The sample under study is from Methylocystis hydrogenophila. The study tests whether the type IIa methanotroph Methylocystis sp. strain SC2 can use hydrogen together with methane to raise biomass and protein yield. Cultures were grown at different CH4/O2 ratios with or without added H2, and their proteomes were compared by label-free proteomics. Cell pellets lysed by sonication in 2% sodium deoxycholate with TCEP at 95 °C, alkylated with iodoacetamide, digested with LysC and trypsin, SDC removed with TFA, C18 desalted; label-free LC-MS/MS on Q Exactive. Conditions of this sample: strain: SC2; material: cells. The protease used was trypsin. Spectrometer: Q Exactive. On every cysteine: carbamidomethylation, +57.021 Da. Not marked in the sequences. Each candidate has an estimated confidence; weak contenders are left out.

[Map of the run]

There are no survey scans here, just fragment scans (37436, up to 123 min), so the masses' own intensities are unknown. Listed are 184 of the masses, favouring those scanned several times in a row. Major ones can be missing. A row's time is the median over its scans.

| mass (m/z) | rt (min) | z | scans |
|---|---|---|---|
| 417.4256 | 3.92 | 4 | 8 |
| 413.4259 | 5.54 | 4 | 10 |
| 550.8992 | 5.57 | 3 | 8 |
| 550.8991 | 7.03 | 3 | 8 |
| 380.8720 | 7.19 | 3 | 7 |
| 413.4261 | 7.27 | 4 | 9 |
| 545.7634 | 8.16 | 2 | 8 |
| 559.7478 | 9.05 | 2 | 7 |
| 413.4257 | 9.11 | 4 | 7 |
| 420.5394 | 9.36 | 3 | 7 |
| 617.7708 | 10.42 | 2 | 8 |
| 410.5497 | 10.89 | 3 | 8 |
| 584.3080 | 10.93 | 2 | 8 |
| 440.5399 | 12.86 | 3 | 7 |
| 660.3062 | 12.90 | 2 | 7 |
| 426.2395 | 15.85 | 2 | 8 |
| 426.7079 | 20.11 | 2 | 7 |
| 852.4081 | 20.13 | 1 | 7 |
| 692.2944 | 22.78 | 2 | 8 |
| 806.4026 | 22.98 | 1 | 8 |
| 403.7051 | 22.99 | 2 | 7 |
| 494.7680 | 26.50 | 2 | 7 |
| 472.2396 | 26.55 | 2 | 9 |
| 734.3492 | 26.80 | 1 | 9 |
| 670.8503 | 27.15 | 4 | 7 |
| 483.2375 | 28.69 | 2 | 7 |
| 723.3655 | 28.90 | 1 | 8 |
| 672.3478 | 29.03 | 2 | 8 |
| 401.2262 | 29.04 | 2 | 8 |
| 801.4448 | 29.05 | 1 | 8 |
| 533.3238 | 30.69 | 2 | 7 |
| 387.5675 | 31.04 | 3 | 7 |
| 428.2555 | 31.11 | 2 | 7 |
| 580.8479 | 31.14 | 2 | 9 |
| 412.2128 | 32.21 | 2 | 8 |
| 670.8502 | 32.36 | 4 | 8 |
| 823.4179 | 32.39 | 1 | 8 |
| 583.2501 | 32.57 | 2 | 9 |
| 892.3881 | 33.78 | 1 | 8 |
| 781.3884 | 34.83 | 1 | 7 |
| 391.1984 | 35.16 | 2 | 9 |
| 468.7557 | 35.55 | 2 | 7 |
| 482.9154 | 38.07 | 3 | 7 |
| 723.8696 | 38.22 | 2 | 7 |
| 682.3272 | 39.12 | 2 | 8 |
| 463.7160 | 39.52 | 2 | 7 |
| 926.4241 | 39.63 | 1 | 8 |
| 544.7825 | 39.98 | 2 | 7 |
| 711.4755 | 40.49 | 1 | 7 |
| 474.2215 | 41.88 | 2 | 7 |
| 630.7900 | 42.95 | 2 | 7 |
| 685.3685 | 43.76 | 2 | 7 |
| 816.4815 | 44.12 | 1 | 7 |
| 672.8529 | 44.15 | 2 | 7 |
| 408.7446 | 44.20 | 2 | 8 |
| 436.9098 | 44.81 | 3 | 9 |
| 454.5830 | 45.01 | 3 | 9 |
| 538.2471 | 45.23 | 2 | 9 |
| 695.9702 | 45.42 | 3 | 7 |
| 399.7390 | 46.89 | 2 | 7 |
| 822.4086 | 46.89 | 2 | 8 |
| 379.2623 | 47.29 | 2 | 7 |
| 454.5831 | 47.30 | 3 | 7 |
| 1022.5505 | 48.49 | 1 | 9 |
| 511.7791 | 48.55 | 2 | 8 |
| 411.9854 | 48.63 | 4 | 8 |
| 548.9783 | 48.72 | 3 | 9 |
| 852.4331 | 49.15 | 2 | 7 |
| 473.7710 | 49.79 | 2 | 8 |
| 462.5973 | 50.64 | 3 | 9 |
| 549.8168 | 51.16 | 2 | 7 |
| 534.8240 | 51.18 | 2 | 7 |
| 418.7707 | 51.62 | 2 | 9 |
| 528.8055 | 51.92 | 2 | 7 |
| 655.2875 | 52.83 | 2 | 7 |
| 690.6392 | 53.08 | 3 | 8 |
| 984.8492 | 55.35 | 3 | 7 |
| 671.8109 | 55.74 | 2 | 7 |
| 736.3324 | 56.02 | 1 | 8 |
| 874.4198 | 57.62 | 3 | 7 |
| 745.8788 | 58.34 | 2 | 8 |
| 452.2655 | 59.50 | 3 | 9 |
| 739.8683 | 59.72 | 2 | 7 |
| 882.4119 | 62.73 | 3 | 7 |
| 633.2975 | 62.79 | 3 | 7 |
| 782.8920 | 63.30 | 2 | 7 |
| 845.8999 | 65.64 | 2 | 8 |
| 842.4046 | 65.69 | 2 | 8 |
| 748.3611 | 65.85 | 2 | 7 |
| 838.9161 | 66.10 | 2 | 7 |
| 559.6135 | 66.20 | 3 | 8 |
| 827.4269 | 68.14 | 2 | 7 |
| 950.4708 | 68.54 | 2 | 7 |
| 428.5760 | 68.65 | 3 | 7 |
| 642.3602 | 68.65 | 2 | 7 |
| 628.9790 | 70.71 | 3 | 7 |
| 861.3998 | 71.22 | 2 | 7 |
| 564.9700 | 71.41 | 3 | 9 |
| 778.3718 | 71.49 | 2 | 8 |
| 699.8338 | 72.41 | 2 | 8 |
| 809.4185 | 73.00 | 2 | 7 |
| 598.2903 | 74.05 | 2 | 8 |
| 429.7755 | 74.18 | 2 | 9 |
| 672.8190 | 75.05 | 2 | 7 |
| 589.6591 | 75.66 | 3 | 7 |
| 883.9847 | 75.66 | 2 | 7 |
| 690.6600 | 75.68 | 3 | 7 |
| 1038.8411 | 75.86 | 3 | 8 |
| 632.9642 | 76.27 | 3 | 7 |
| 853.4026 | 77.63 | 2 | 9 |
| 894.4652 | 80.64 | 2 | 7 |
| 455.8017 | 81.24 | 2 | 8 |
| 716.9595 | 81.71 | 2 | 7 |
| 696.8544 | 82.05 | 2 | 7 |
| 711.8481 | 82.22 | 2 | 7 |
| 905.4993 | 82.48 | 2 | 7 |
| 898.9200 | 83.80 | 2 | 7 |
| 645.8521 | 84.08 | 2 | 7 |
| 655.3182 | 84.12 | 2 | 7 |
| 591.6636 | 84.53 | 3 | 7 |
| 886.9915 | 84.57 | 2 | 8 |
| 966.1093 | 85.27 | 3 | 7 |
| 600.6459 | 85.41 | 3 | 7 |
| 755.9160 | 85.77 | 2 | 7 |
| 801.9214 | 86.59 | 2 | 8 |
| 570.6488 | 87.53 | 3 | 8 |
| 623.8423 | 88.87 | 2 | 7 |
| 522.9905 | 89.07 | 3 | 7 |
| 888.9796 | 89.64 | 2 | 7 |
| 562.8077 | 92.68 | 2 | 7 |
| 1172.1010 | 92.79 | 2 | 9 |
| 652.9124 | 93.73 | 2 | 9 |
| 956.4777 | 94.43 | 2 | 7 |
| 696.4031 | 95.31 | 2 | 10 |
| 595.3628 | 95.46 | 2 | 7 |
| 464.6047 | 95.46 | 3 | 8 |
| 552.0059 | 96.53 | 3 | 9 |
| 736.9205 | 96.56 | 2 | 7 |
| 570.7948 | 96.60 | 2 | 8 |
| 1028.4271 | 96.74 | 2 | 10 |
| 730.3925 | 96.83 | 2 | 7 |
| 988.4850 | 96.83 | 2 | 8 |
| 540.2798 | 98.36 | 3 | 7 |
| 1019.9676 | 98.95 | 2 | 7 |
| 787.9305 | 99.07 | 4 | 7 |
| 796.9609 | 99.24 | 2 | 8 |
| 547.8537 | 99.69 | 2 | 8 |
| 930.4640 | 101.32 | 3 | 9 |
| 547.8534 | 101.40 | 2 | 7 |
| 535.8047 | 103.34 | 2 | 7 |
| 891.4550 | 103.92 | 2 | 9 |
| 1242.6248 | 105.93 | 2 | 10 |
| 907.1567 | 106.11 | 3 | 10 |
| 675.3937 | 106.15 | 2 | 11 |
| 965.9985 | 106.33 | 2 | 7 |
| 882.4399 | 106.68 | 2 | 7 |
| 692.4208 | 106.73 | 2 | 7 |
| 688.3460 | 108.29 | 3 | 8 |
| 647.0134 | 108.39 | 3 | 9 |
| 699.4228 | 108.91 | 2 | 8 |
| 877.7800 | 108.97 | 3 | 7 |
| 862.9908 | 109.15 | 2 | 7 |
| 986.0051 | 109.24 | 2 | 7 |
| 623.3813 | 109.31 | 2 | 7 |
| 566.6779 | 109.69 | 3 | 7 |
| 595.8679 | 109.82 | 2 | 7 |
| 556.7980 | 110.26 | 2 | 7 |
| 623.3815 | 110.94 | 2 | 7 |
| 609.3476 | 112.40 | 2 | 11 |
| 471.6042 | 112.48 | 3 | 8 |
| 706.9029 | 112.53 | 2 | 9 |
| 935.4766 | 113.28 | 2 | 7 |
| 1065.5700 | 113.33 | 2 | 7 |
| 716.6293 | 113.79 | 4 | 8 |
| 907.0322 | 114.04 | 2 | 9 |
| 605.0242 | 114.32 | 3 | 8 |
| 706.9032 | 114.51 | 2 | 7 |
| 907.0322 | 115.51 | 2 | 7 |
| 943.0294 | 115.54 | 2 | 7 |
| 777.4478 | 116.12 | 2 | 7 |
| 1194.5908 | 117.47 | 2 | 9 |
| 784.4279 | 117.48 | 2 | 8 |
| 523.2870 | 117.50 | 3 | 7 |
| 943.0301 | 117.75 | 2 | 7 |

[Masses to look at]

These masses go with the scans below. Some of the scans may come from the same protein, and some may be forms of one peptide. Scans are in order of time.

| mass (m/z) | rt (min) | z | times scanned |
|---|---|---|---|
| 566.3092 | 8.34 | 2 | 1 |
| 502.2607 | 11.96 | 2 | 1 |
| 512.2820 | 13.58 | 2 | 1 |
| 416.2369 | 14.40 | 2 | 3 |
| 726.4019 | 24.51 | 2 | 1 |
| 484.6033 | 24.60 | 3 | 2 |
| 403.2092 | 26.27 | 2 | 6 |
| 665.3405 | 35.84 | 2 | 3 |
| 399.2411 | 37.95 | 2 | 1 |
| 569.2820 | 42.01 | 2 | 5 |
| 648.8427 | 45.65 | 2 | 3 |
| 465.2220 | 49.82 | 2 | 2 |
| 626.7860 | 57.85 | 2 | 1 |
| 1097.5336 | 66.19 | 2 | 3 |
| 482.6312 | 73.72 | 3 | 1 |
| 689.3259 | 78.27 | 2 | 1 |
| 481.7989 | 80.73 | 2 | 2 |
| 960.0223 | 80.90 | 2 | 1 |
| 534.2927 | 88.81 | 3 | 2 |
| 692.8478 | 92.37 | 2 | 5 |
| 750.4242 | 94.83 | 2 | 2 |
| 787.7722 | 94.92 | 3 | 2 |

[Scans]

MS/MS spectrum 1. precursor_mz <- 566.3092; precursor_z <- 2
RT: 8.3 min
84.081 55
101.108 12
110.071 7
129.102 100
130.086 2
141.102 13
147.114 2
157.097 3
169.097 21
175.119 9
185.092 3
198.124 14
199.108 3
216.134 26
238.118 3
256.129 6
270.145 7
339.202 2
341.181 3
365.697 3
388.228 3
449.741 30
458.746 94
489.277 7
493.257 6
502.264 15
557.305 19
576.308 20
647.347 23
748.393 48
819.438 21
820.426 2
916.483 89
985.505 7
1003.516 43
What each peak is:
- 175.119: y1
- 388.228: y4
- 489.277: y5
- 576.308: y6
- 647.347: y7
- 748.393: y8
- 819.438: y9
- 916.483: y10
- 458.746: y10 2+
- 1003.516: y11
- 502.264: y11 2+
- 216.134: b2
- 365.697: y8-H2O 2+
- 449.741: y10-H2O 2+
- 985.505: y11-H2O
- 493.257: y11-H2O 2+
- 198.124: b2-H2O
- 199.108: b2-NH3
- 270.145: b6-NH3 2+
- 101.108: a1
- 557.305: parent-H2O 2+
- 141.102: int(PA-CO)
- 157.097: int(SP-CO)
- 169.097: int(PA)
- 185.092: int(SP)
- 238.118: int(SPA-H2O)
- 256.129: int(SPA)
- 341.181: int(PATA)
- 84.081: Imm-K-NH3
ID: KSPATASTAAAR
ID confidence: 99%
Close rivals: none

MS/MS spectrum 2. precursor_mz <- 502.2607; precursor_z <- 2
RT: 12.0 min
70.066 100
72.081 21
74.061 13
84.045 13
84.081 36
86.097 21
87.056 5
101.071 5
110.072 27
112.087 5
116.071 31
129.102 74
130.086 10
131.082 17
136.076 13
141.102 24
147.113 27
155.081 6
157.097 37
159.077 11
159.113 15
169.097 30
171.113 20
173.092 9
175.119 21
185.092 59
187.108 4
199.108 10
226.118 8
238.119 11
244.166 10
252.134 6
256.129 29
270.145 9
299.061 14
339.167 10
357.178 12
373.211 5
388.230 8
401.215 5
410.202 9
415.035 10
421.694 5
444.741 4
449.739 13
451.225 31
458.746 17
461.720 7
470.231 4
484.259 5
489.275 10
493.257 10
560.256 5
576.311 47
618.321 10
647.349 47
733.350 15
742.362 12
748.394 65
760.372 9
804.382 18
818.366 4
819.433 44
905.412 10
Compared with scan 1, the neutral mass is about 128.10 Da lighter. Shared peaks include that scan's y1, y4, y5, y6, y7, y8, y9 and y10 2+.
What each peak is:
- 175.119: y1
- 388.230: y4
- 489.275: y5
- 576.311: y6
- 647.349: y7
- 748.394: y8
- 819.433: y9
- 458.746: y10 2+
- 185.092: b2
- 256.129: b3
- 357.178: b4
- 401.215: y9-H2O 2+
- 449.739: y10-H2O 2+
- 238.119: b3-H2O
- 339.167: b4-H2O
- 410.202: b5-H2O
- 157.097: a2
- 493.257: parent-H2O 2+
- 131.082: int(AS-CO)
- 141.102: int(PA-CO)
- 155.081: int(AT-H2O)
- 159.077: int(AS)
- 169.097: int(PA)
- 173.092: int(AT)
- 252.134: int(PAT-H2O)
- 270.145: int(PAT)
- 70.066: Imm-P
- 74.061: Imm-T
- 112.087: Imm-R-NH3
ID: SPATASTAAAR
ID confidence: 99%
Close rivals: none

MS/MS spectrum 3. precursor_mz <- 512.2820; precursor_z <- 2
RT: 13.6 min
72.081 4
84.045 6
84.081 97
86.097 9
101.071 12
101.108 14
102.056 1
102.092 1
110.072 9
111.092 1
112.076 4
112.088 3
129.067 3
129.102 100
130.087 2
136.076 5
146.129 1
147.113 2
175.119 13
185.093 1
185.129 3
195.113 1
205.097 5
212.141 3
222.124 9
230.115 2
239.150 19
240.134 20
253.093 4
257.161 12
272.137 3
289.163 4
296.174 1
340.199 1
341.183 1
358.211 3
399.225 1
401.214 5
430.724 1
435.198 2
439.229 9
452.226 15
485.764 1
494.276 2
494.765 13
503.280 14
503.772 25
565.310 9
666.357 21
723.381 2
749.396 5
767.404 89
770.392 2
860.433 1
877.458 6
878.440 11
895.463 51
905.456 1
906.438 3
What each peak is:
- 175.119: y1
- 289.163: y2
- 452.226: y3
- 565.310: y4
- 666.357: y5
- 767.404: y6
- 895.463: y7
- 257.161: b2
- 358.211: b3
- 272.137: y2-NH3
- 435.198: y3-NH3
- 749.396: y6-H2O
- 877.458: y7-H2O
- 878.440: y7-NH3
- 439.229: y7-H2O 2+
- 239.150: b2-H2O
- 240.134: b2-NH3
- 340.199: b3-H2O
- 341.183: b3-NH3
- 101.108: a1
- 503.280: parent-H2O 2+
- 503.772: parent-NH3 2+
- 230.115: int(QT)
- 84.045: Imm-Q-NH3
- 84.081: Imm-K-NH3
- 86.097: Imm-L/I
- 101.071: Imm-Q
- 112.088: Imm-R-NH3
- 136.076: Imm-Y
ID: KQTTIYNR
ID confidence: 60%
Close rivals: KQTTLYNR (prob. 35%)
Leucine and isoleucine cannot be told apart here.

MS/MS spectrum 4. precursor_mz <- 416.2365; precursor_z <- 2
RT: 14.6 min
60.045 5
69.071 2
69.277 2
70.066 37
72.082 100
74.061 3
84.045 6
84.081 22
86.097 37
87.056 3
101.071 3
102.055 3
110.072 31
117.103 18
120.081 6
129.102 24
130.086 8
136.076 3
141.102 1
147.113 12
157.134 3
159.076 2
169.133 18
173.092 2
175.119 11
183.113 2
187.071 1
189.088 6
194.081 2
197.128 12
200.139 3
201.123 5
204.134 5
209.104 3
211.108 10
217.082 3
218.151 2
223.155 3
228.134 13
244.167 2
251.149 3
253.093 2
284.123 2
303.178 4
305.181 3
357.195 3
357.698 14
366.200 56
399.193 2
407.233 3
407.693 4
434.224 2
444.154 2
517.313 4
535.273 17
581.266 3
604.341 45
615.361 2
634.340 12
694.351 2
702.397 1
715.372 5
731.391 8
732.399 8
What each peak is:
- 147.113: y1
- 218.151: y2
- 305.181: y3
- 434.224: y4
- 535.273: y5
- 634.340: y6
- 731.391: y7
- 366.200: y7 2+
- 197.128: b2
- 129.102: y1-H2O
- 130.086: y1-NH3
- 200.139: y2-H2O
- 201.123: y2-NH3
- 209.104: y4-NH3 2+
- 357.195: y7-H2O 2+
- 169.133: a2
- 159.076: int(SA)
- 189.088: int(ES-CO)
- 217.082: int(ES)
- 60.045: Imm-S
- 70.066: Imm-P
- 72.082: Imm-V
- 74.061: Imm-T
- 84.045: Imm-E-H2O
- 84.081: Imm-K-NH3
- 102.055: Imm-E
- 357.698: y7-H2O 2+ M+1
- 732.399: y7 M+1
ID: VPVTESAK as its M+1 isotope
ID confidence: 99%
Close rivals: none

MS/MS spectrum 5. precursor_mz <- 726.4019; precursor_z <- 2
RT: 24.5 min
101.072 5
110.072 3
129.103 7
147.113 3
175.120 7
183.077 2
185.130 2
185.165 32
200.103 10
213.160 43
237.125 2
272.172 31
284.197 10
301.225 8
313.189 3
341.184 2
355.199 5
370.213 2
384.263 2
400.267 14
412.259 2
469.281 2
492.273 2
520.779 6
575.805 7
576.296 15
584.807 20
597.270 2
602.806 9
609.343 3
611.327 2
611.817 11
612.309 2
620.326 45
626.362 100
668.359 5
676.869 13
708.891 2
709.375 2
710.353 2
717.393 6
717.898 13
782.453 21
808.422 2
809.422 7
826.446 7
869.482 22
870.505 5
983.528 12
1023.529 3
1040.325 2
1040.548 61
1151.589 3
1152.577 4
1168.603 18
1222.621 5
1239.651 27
What each peak is:
- 175.120: y1
- 272.172: y2
- 400.267: y3
- 782.453: y7
- 869.482: y8
- 983.528: y9
- 492.273: y9 2+
- 1040.548: y10
- 520.779: y10 2+
- 1168.603: y11
- 584.807: y11 2+
- 1239.651: y12
- 620.326: y12 2+
- 676.869: y13 2+
- 213.160: b2
- 284.197: b3
- 412.259: b4
- 469.281: b5
- 1023.529: y10-NH3
- 1151.589: y11-NH3
- 575.805: y11-H2O 2+
- 576.296: y11-NH3 2+
- 1222.621: y12-NH3
- 611.327: y12-H2O 2+
- 611.817: y12-NH3 2+
- 668.359: y13-NH3 2+
- 185.165: a2
- 384.263: a4
- 717.393: parent-H2O 2+
- 185.130: int(LA)
- 200.103: int(AQ)
- 313.189: int(LAQ)
- 341.184: int(PDK)
- 355.199: int(SAVP)
- 101.072: Imm-Q
ID: VLAQGNSAVPDKPR
ID confidence: 99%
Close rivals: none

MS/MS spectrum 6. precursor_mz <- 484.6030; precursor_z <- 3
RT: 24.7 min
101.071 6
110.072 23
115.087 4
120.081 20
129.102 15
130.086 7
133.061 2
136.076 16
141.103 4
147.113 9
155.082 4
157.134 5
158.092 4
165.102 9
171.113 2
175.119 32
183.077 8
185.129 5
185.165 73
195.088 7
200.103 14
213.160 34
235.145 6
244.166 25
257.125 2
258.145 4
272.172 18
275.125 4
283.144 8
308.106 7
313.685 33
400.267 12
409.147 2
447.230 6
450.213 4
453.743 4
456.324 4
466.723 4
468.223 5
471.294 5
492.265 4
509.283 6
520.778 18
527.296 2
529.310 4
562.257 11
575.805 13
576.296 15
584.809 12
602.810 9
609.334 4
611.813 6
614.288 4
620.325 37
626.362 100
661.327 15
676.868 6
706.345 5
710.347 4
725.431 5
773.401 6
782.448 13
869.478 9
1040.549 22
The same neutral mass as scan 5, at another charge and at about the same time. Recurring here: scan 5's y7, y8, y9 2+, y10, y10 2+, y11 2+, y12 2+ and y13 2+.
What each peak is:
- 175.119: y1
- 272.172: y2
- 400.267: y3
- 782.448: y7
- 869.478: y8
- 492.265: y9 2+
- 1040.549: y10
- 520.778: y10 2+
- 584.809: y11 2+
- 620.325: y12 2+
- 676.868: y13 2+
- 213.160: b2
- 158.092: y1-NH3
- 575.805: y11-H2O 2+
- 576.296: y11-NH3 2+
- 611.813: y12-NH3 2+
- 185.165: a2
- 157.134: int(LA-CO)
- 171.113: int(AV)
- 185.129: int(LA)
- 200.103: int(AQ)
- 257.125: int(AQG)
- 258.145: int(SAV)
- 101.071: Imm-Q
ID: VLAQGNSAVPDKPR
ID confidence: 99%
Close rivals: none

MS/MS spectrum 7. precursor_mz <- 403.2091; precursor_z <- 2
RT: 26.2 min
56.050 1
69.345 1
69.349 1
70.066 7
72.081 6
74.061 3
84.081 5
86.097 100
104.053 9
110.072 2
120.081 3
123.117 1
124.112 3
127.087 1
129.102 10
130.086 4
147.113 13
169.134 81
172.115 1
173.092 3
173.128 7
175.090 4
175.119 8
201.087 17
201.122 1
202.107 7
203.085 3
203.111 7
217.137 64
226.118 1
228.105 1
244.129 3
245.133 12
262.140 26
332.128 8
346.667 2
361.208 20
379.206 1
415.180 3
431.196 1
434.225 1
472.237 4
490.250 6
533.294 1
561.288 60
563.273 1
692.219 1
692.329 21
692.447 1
What each peak is: none made
ID: no peptide assigned

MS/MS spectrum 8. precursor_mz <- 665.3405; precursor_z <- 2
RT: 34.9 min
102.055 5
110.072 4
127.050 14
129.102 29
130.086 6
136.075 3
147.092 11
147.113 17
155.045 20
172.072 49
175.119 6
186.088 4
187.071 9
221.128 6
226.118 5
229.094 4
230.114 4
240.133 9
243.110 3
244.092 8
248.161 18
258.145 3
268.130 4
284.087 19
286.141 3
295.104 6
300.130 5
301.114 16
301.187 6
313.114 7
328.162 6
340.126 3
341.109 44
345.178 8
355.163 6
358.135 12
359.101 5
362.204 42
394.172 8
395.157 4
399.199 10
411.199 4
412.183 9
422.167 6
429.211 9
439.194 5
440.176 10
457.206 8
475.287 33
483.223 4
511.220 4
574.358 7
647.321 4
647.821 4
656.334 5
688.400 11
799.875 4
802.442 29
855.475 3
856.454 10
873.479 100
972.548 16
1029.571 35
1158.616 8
What each peak is:
- 147.113: y1
- 248.161: y2
- 362.204: y3
- 475.287: y4
- 574.358: y5
- 688.400: y6
- 802.442: y7
- 873.479: y8
- 972.548: y9
- 1029.571: y10
- 1158.616: y11
- 172.072: b2
- 301.114: b3
- 358.135: b4
- 457.206: b5
- 129.102: y1-H2O
- 130.086: y1-NH3
- 345.178: y3-NH3
- 855.475: y8-H2O
- 856.454: y8-NH3
- 155.045: b2-NH3
- 284.087: b3-NH3
- 340.126: b4-H2O
- 341.109: b4-NH3
- 439.194: b5-H2O
- 440.176: b5-NH3
- 511.220: b6-NH3
- 429.211: a5
- 656.334: parent-H2O 2+
- 186.088: int(AN)
- 187.071: int(EG)
- 229.094: int(NN)
- 244.092: int(NE)
- 268.130: int(EGV-H2O)
- 286.141: int(EGV)
- 300.130: int(ANN)
- 328.162: int(NNV)
- 399.199: int(VANN)
- 102.055: Imm-E
ID: GNEGVANNVINTK
ID confidence: 99%
Close rivals: none

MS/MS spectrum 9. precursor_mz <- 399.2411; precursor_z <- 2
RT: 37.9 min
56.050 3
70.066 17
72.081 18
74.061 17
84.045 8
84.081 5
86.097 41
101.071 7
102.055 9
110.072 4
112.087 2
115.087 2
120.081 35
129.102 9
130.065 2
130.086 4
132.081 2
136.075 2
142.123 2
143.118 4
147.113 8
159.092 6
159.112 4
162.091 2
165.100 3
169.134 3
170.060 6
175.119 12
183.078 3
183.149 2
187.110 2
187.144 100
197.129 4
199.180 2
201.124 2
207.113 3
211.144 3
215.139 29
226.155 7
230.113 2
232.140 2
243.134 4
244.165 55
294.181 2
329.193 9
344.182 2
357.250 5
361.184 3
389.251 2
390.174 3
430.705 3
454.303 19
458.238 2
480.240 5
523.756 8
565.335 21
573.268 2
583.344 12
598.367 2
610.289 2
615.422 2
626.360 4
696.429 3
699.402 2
What each peak is:
- 147.113: y1
- 244.165: y2
- 357.250: y3
- 454.303: y4
- 583.344: y5
- 696.429: y6
- 215.139: b2
- 344.182: b3
- 129.102: y1-H2O
- 130.086: y1-NH3
- 226.155: y2-H2O
- 565.335: y5-H2O
- 197.129: b2-H2O
- 74.061: a1
- 187.144: a2
- 183.149: int(PL-CO)
- 211.144: int(PL)
- 243.134: int(LE)
- 70.066: Imm-P
- 84.045: Imm-E-H2O
- 84.081: Imm-K-NH3
- 86.097: Imm-L/I
- 102.055: Imm-E
ID: TLEPLPK
ID confidence: 99%
Close rivals: none

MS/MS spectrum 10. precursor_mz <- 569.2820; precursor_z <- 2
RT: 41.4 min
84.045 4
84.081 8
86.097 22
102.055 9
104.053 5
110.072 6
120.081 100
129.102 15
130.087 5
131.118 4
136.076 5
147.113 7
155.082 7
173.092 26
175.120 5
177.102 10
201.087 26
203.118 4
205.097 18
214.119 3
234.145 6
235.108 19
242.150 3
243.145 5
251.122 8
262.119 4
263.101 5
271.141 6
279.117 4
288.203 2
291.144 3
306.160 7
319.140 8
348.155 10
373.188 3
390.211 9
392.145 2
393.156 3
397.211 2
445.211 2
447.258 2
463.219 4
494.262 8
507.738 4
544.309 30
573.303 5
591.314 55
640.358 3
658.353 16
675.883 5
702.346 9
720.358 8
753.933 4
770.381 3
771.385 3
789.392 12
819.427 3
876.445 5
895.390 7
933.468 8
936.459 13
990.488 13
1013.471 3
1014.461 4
What each peak is:
- 147.113: y1
- 234.145: y2
- 397.211: y3
- 494.262: y4
- 591.314: y5
- 720.358: y6
- 819.427: y7
- 876.445: y8
- 933.468: y9
- 990.488: y10
- 205.097: b2
- 262.119: b3
- 319.140: b4
- 129.102: y1-H2O
- 130.087: y1-NH3
- 573.303: y5-H2O
- 702.346: y6-H2O
- 177.102: a2
- 291.144: a4
- 214.119: int(GGV)
- 271.141: int(GGGV)
- 348.155: int(PYS)
- 445.211: int(PPYS)
- 84.045: Imm-E-H2O
- 84.081: Imm-K-NH3
- 102.055: Imm-E
- 120.081: Imm-F
- 136.076: Imm-Y
ID: FGGGVEPPYSK
ID confidence: 99%
Close rivals: none

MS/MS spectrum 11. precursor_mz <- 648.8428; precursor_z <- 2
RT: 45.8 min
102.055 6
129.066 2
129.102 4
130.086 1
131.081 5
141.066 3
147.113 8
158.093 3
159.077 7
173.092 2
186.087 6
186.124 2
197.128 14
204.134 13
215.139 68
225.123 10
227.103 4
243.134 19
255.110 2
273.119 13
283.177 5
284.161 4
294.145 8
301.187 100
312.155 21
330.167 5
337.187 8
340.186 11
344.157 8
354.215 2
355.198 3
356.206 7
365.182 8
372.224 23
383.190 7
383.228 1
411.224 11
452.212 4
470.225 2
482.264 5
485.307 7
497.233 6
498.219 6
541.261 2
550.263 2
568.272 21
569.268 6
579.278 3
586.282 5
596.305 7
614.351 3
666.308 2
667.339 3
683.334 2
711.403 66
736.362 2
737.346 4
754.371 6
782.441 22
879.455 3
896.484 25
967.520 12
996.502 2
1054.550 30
What each peak is:
- 147.113: y1
- 204.134: y2
- 301.187: y3
- 372.224: y4
- 485.307: y5
- 614.351: y6
- 711.403: y7
- 356.206: y7 2+
- 782.441: y8
- 896.484: y9
- 967.520: y10
- 1054.550: y11
- 243.134: b2
- 330.167: b3
- 586.282: b6
- 683.334: b7
- 996.502: b10
- 129.102: y1-H2O
- 130.086: y1-NH3
- 186.124: y2-H2O
- 283.177: y3-H2O
- 284.161: y3-NH3
- 354.215: y4-H2O
- 355.198: y4-NH3
- 879.455: y9-NH3
- 225.123: b2-H2O
- 312.155: b3-H2O
- 383.190: b4-H2O
- 497.233: b5-H2O
- 498.219: b5-NH3
- 568.272: b6-H2O
- 666.308: b7-NH3
- 102.055: a1
- 215.139: a2
- 131.081: int(SA-CO)
- 141.066: int(SA-H2O)
- 158.093: int(AN-CO)
- 159.077: int(SA)
- 186.087: int(AN)
- 227.103: int(PE)
- 255.110: int(SAN-H2O)
- 273.119: int(SAN)
- 340.186: int(PEL)
- 344.157: int(SANA)
- 411.224: int(APEL)
ID: ELSANAPELAPGK
ID confidence: 99%
Close rivals: none

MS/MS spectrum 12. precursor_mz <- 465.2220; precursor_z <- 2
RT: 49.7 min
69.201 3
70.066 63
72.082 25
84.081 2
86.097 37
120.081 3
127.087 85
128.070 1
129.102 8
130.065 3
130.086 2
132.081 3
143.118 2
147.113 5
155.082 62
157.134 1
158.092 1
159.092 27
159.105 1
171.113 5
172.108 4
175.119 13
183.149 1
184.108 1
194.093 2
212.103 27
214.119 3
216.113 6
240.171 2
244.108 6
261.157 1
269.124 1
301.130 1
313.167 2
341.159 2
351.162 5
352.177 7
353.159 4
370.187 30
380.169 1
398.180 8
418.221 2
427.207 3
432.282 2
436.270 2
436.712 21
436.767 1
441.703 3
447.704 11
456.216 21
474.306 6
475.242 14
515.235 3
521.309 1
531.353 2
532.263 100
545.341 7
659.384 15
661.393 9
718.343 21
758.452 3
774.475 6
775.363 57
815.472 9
What each peak is:
- 175.119: y1
- 418.221: y3
- 475.242: y4
- 532.263: y5
- 718.343: y6
- 775.363: y7
- 436.712: y8 2+
- 155.082: b2
- 212.103: b3
- 398.180: b4
- 158.092: y1-NH3
- 515.235: y5-NH3
- 351.162: y6-NH3 2+
- 194.093: b3-H2O
- 380.169: b4-H2O
- 127.087: a2
- 184.108: a3
- 370.187: a4
- 456.216: parent-H2O 2+
- 216.113: int(GW-CO)
- 244.108: int(GW)
- 301.130: int(GWG)
- 341.159: int(PGW)
- 70.066: Imm-P
- 159.092: Imm-W
ID: GPGWGGGWR
ID confidence: 99%
Close rivals: none

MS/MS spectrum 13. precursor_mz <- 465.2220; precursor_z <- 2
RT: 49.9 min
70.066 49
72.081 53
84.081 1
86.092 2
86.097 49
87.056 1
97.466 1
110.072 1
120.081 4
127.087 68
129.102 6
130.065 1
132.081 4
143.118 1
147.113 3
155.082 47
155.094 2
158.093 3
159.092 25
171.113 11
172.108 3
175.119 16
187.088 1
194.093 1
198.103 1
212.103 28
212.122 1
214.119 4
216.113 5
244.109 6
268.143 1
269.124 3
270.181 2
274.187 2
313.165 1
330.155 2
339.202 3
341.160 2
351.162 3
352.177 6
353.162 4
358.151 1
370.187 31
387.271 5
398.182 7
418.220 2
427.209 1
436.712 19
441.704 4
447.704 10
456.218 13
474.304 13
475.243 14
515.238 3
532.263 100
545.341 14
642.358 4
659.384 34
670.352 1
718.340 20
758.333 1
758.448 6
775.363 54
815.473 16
The same precursor as scan 12 and at about the same time. Shared peaks include that scan's b4, y1, y3, y4, y5, y6, y7 and y8 2+.
What each peak is:
- 175.119: y1
- 418.220: y3
- 475.243: y4
- 532.263: y5
- 718.340: y6
- 775.363: y7
- 436.712: y8 2+
- 155.082: b2
- 212.103: b3
- 398.182: b4
- 158.093: y1-NH3
- 515.238: y5-NH3
- 351.162: y6-NH3 2+
- 758.333: y7-NH3
- 194.093: b3-H2O
- 127.087: a2
- 370.187: a4
- 456.218: parent-H2O 2+
- 216.113: int(GW-CO)
- 244.109: int(GW)
- 341.160: int(PGW)
- 358.151: int(GWGG)
- 70.066: Imm-P
- 159.092: Imm-W
ID: GPGWGGGWR
ID confidence: 99%
Close rivals: none

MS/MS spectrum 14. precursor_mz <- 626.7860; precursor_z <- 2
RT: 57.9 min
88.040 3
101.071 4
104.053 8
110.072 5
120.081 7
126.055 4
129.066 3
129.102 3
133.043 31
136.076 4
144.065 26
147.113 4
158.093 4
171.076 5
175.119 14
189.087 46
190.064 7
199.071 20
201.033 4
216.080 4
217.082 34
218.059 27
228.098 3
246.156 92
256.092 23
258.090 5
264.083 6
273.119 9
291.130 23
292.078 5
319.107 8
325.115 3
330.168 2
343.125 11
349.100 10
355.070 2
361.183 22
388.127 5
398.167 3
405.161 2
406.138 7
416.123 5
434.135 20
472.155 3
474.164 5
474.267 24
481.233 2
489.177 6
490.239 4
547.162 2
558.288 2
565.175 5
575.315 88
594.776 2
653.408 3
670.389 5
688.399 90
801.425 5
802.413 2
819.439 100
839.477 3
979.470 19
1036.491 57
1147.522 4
What each peak is:
- 175.119: y1
- 246.156: y2
- 361.183: y3
- 474.267: y4
- 575.315: y5
- 688.399: y6
- 819.439: y7
- 979.470: y8
- 490.239: y8 2+
- 1036.491: y9
- 217.082: b2
- 434.135: b4
- 565.175: b5
- 158.093: y1-NH3
- 558.288: y5-NH3
- 670.389: y6-H2O
- 801.425: y7-H2O
- 802.413: y7-NH3
- 481.233: y8-H2O 2+
- 199.071: b2-H2O
- 256.092: b3-H2O
- 416.123: b4-H2O
- 547.162: b5-H2O
- 88.040: a1
- 189.087: a2
- 406.138: a4
- 190.064: int(GC-CO)
- 218.059: int(GC)
- 264.083: int(CM-CO)
- 292.078: int(CM)
- 319.107: int(TGC)
- 330.168: int(TLD)
- 349.100: int(GCM)
- 405.161: int(CML)
- 104.053: Imm-M
- 133.043: Imm-C(cam)
ID: DTGCMLTLDAR
ID confidence: 99%
Close rivals: none

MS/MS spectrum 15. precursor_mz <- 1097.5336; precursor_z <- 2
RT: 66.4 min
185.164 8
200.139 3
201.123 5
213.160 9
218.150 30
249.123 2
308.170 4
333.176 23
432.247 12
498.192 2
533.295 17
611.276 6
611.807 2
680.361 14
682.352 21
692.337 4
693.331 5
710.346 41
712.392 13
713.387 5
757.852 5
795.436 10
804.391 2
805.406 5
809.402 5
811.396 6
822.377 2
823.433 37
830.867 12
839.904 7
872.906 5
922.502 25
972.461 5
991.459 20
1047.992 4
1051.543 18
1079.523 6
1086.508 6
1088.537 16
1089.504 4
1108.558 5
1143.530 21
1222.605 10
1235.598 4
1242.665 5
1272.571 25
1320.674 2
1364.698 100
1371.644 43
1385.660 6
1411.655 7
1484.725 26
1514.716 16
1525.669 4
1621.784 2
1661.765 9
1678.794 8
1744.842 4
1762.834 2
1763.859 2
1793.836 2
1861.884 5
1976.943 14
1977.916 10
What each peak is:
- 218.150: y2
- 333.176: y3
- 432.247: y4
- 533.295: y5
- 680.361: y6
- 809.402: y7
- 972.461: y8
- 1086.508: y9
- 1143.530: y10
- 1272.571: y11
- 1371.644: y12
- 1484.725: y13
- 1621.784: y14
- 811.396: y14 2+
- 1678.794: y15
- 839.904: y15 2+
- 1793.836: y16
- 991.459: y18 2+
- 1047.992: y19 2+
- 213.160: b2
- 710.346: b7
- 823.433: b8
- 922.502: b9
- 1051.543: b10
- 1108.558: b11
- 1222.605: b12
- 611.807: b12 2+
- 1385.660: b13
- 693.331: b13 2+
- 1514.716: b14
- 757.852: b14 2+
- 1661.765: b15
- 1762.834: b16
- 1861.884: b17
- 1976.943: b18
- 200.139: y2-H2O
- 201.123: y2-NH3
- 692.337: b7-H2O
- 805.406: b8-H2O
- 822.377: b15-H2O 2+
- 1744.842: b16-H2O
- 872.906: b16-H2O 2+
- 185.164: a2
- 682.352: a7
- 795.436: a8
- 1088.537: parent-H2O 2+
- 249.123: int(FT)
- 308.170: int(GHI)
ID: VLSTDGHIVEGNYEFTVDAK
ID confidence: 99%
Close rivals: none

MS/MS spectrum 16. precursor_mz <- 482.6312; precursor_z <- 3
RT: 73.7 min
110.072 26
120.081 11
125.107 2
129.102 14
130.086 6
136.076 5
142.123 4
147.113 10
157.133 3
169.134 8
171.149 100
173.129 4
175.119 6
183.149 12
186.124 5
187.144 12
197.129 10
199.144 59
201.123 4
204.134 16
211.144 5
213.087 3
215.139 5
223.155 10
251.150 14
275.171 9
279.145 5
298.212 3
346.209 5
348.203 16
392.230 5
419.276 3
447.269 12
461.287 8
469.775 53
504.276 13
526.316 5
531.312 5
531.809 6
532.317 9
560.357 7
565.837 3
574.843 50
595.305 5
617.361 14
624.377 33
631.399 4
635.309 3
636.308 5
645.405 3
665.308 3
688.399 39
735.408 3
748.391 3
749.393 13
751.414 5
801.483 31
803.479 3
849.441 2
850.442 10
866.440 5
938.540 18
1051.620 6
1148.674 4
What each peak is:
- 147.113: y1
- 204.134: y2
- 275.171: y3
- 346.209: y4
- 504.276: y6
- 617.361: y7
- 688.399: y8
- 801.483: y9
- 938.540: y10
- 469.775: y10 2+
- 1051.620: y11
- 526.316: y11 2+
- 1148.674: y12
- 574.843: y12 2+
- 624.377: y13 2+
- 199.144: b2
- 298.212: b3
- 645.405: b6
- 129.102: y1-H2O
- 130.086: y1-NH3
- 186.124: y2-H2O
- 565.837: y12-H2O 2+
- 171.149: a2
- 169.134: int(VP-CO)
- 183.149: int(PI-CO)
- 197.129: int(VP)
- 211.144: int(PI)
- 223.155: int(IH-CO)
- 251.150: int(IH)
- 348.203: int(PIH)
- 447.269: int(VPIH)
- 461.287: int(PIHI)
- 110.072: Imm-H
ID: VVVPIHIAIGTAAGK
ID confidence: 99%
Close rivals: none

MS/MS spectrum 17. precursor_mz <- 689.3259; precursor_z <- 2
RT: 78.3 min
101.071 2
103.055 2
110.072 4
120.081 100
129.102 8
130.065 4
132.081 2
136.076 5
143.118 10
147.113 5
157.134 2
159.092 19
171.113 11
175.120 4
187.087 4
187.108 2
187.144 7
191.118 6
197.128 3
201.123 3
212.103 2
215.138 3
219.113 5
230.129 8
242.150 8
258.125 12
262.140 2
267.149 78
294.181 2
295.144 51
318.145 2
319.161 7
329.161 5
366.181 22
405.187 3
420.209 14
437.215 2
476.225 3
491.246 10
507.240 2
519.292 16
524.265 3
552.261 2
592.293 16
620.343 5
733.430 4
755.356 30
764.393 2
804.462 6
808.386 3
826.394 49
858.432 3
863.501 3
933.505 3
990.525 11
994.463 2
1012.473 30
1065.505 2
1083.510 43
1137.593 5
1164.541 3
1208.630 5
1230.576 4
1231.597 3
What each peak is:
- 147.113: y1
- 262.140: y2
- 319.161: y3
- 1083.510: y9
- 1230.576: y10
- 295.144: b2
- 129.102: y1-H2O
- 1065.505: y9-H2O
- 267.149: a2
- 230.129: int(WA-CO)
- 258.125: int(WA)
- 120.081: Imm-F
- 136.076: Imm-Y
- 159.092: Imm-W
ID: FFSWAYEKGDK
ID confidence: 40%
Close rivals: none
Probable second peptide in the scan: AVAFGEALTPQFK (2+, m/z 689.87): b2 171.113, b3 242.150, y2 294.181, y4 519.292, y5 620.343, y7 804.462, y8 933.505, y9 990.525, y10 1137.593, y11 1208.630

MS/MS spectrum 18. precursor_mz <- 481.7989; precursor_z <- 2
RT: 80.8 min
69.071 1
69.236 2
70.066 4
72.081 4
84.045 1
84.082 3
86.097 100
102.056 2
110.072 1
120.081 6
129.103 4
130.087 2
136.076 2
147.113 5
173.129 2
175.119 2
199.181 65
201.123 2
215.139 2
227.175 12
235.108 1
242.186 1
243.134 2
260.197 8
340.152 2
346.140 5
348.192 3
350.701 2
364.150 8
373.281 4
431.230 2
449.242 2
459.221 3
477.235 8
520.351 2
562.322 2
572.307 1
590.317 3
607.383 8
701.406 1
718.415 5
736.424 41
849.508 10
What each peak is:
- 147.113: y1
- 260.197: y2
- 373.281: y3
- 520.351: y4
- 607.383: y5
- 736.424: y6
- 849.508: y7
- 227.175: b2
- 590.317: b5
- 129.103: y1-H2O
- 130.087: y1-NH3
- 242.186: y2-H2O
- 718.415: y6-H2O
- 572.307: b5-H2O
- 199.181: a2
- 562.322: a5
- 215.139: int(IE-CO)
- 235.108: int(SF)
- 243.134: int(IE)
- 346.140: int(ESF-H2O)
- 348.192: int(SFL)
- 364.150: int(ESF)
- 477.235: int(IESF)
- 84.045: Imm-E-H2O
- 84.082: Imm-K-NH3
- 86.097: Imm-L/I
- 102.056: Imm-E
- 120.081: Imm-F
ID: LIESFLLK
ID confidence: 99%
Close rivals: none

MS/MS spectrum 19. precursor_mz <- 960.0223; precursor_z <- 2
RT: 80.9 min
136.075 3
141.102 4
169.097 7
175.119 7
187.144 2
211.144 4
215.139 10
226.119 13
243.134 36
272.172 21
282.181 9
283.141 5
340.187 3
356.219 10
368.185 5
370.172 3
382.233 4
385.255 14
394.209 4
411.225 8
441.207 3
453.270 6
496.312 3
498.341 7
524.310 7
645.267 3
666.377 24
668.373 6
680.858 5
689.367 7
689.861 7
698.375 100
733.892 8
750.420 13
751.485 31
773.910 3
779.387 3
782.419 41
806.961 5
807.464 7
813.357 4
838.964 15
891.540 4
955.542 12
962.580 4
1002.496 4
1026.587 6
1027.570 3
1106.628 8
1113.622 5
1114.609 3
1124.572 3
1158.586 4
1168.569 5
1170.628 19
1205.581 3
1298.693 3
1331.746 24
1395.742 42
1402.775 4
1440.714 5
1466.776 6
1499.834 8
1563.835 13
What each peak is: none made
ID: no reliable match

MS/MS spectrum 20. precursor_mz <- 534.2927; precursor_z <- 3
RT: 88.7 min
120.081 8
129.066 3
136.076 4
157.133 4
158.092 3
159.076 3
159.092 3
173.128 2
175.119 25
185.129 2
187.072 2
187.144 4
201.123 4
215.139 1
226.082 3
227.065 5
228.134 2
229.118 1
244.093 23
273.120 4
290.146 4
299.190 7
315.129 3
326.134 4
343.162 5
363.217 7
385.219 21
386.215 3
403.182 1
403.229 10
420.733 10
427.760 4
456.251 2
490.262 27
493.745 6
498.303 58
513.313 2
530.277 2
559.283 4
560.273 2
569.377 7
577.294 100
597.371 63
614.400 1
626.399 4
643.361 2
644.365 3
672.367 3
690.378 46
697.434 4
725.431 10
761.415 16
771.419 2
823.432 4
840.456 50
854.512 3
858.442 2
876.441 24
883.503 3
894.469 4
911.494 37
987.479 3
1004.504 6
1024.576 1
What each peak is: none made
ID: no reliable match

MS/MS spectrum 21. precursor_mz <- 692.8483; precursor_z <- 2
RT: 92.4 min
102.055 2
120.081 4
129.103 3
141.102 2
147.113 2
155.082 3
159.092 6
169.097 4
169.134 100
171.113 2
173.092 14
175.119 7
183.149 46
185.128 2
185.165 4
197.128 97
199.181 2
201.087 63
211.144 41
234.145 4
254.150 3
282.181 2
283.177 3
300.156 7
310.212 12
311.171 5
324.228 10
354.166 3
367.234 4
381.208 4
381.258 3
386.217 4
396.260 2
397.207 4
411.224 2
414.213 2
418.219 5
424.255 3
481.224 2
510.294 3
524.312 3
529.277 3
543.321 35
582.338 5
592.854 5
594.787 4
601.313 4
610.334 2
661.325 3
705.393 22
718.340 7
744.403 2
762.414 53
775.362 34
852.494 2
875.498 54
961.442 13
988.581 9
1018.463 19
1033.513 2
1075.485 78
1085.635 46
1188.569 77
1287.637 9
What each peak is:
- 175.119: y1
- 418.219: y3
- 661.325: y5
- 718.340: y6
- 775.362: y7
- 961.442: y8
- 481.224: y8 2+
- 1018.463: y9
- 1075.485: y10
- 1188.569: y11
- 594.787: y11 2+
- 1287.637: y12
- 197.128: b2
- 310.212: b3
- 367.234: b4
- 424.255: b5
- 610.334: b6
- 169.134: a2
- 396.260: a5
- 582.338: a6
- 171.113: int(IG)
- 414.213: int(IGGW)
- 159.092: Imm-W
ID: PVIGGWGGGWGWR
ID confidence: 99%
Close rivals: none

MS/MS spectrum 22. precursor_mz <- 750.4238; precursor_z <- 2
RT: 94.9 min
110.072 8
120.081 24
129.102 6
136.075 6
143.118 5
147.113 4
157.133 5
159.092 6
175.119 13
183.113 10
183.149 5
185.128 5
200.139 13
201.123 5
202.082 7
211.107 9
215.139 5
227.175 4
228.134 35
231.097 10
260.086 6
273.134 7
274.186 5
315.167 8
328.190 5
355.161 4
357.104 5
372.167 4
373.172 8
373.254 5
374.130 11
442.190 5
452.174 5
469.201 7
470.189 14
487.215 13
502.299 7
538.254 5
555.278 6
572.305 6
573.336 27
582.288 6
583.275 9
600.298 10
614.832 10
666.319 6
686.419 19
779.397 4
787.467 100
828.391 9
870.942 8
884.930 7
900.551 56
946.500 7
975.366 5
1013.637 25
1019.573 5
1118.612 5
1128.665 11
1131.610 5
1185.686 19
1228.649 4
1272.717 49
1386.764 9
What each peak is:
- 175.119: y1
- 274.186: y2
- 373.254: y3
- 502.299: y4
- 573.336: y5
- 686.419: y6
- 787.467: y7
- 900.551: y8
- 1013.637: y9
- 1128.665: y10
- 1185.686: y11
- 1272.717: y12
- 1386.764: y13
- 228.134: b2
- 315.167: b3
- 487.215: b5
- 600.298: b6
- 211.107: b2-NH3
- 355.161: b4-NH3
- 469.201: b5-H2O
- 470.189: b5-NH3
- 582.288: b6-H2O
- 583.275: b6-NH3
- 200.139: a2
- 572.305: a6
- 157.133: int(IA-CO)
- 185.128: int(IA)
- 202.082: int(NS)
- 215.139: int(IT)
- 227.175: int(LI)
- 260.086: int(SGD)
- 373.172: int(SGDL)
- 374.130: int(NSGD)
ID: INSGDLITIAEVVR
ID confidence: 99%
Close rivals: none

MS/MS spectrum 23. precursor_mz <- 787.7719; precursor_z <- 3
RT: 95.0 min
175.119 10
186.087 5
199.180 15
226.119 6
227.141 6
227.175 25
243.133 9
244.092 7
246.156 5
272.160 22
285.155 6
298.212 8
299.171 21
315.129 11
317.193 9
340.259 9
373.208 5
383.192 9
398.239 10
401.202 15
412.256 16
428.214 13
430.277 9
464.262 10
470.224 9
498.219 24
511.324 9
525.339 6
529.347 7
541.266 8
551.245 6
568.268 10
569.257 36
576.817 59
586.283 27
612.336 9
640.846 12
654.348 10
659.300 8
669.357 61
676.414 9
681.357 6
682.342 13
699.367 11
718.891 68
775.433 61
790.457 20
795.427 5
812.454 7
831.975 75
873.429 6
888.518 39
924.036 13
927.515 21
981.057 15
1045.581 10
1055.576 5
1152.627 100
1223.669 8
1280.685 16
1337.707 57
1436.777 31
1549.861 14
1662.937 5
What each peak is: none made
ID: none found

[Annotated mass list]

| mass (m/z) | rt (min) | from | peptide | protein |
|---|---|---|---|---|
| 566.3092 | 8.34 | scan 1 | KSPATASTAAAR | CarD family transcriptional regulator (A0ABX6EKW8) |
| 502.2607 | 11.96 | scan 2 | SPATASTAAAR | CarD family transcriptional regulator (A0ABX6EKW8) |
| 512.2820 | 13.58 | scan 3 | KQTTIYNR (I or L uncertain) | atpG |
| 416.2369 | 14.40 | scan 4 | VPVTESAK as its M+1 isotope | DUF3108 domain-containing protein (A0ABX6ELE9) |
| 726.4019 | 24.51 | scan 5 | VLAQGNSAVPDKPR | Copper resistance protein CopC (A0ABX6EKJ9) |
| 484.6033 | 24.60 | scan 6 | VLAQGNSAVPDKPR | Copper resistance protein CopC (A0ABX6EKJ9) |
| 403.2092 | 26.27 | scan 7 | unlabelled | - |
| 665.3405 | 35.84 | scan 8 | GNEGVANNVINTK | PBP domain-containing protein (A0A9W6LUI8) |
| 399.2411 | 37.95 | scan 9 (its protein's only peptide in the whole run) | TLEPLPK | SufE family protein (A0A3G8MB82) (rests on one peptide) |
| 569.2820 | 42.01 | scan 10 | FGGGVEPPYSK | Copper resistance protein CopC (A0ABX6EKJ9) |
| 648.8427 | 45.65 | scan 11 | ELSANAPELAPGK | Copper resistance protein CopC (A0ABX6EKJ9) |
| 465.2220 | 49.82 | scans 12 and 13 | GPGWGGGWR | Uncharacterized protein (A0A3G8M2S8) |
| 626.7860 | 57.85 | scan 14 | DTGCMLTLDAR | Alkaline proteinase inhibitor/ Outer membrane lipoprotein Omp19 domain-containing protein (A0ABX6EDE1) |
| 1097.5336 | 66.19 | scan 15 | VLSTDGHIVEGNYEFTVDAK | Copper resistance protein CopC (A0ABX6EKJ9) |
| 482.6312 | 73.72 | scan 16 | VVVPIHIAIGTAAGK | DUF3108 domain-containing protein (A0ABX6ELE9) |
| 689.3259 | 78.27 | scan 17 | FFSWAYEKGDK (only a guess) | PBP domain-containing protein (A0A9W6LUI8), if the peptide is right |
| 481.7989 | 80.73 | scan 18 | LIESFLLK | CarD family transcriptional regulator (A0ABX6EKW8) |
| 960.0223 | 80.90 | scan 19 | unlabelled | - |
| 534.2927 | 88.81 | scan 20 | unlabelled | - |
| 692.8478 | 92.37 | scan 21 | PVIGGWGGGWGWR | Uncharacterized protein (A0A3G8M2S8) |
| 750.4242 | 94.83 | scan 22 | INSGDLITIAEVVR | CarD family transcriptional regulator (A0ABX6EKW8) |
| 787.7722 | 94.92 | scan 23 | unlabelled | - |

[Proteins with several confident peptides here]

- Scans 1, 2, 18 and 22: 4 peptides of CarD family transcriptional regulator (F7D13_16135, A0ABX6EKW8, Methylocystis rosea). These scans cover residues 31-42, 397-410 and 454-461 of its 487 residues.
- Scans 4 and 16: 2 peptides of DUF3108 domain-containing protein (F7D13_14650, A0ABX6ELE9, Methylocystis rosea). These scans cover residues 147-154 and 255-269 of its 288 residues.
- Scans 5, 6, 10, 11 and 15: 4 peptides of Copper resistance protein CopC (F7D13_15345, A0ABX6EKJ9, Methylocystis rosea). These scans cover residues 68-78, 88-114 and 121-140 of its 140 residues.
- Scans 12, 13 and 21: 2 peptides of Uncharacterized protein (EHO51_04060, A0A3G8M2S8, Methylocystis rosea). These scans cover residues 107-115 and 130-142 of its 216 residues.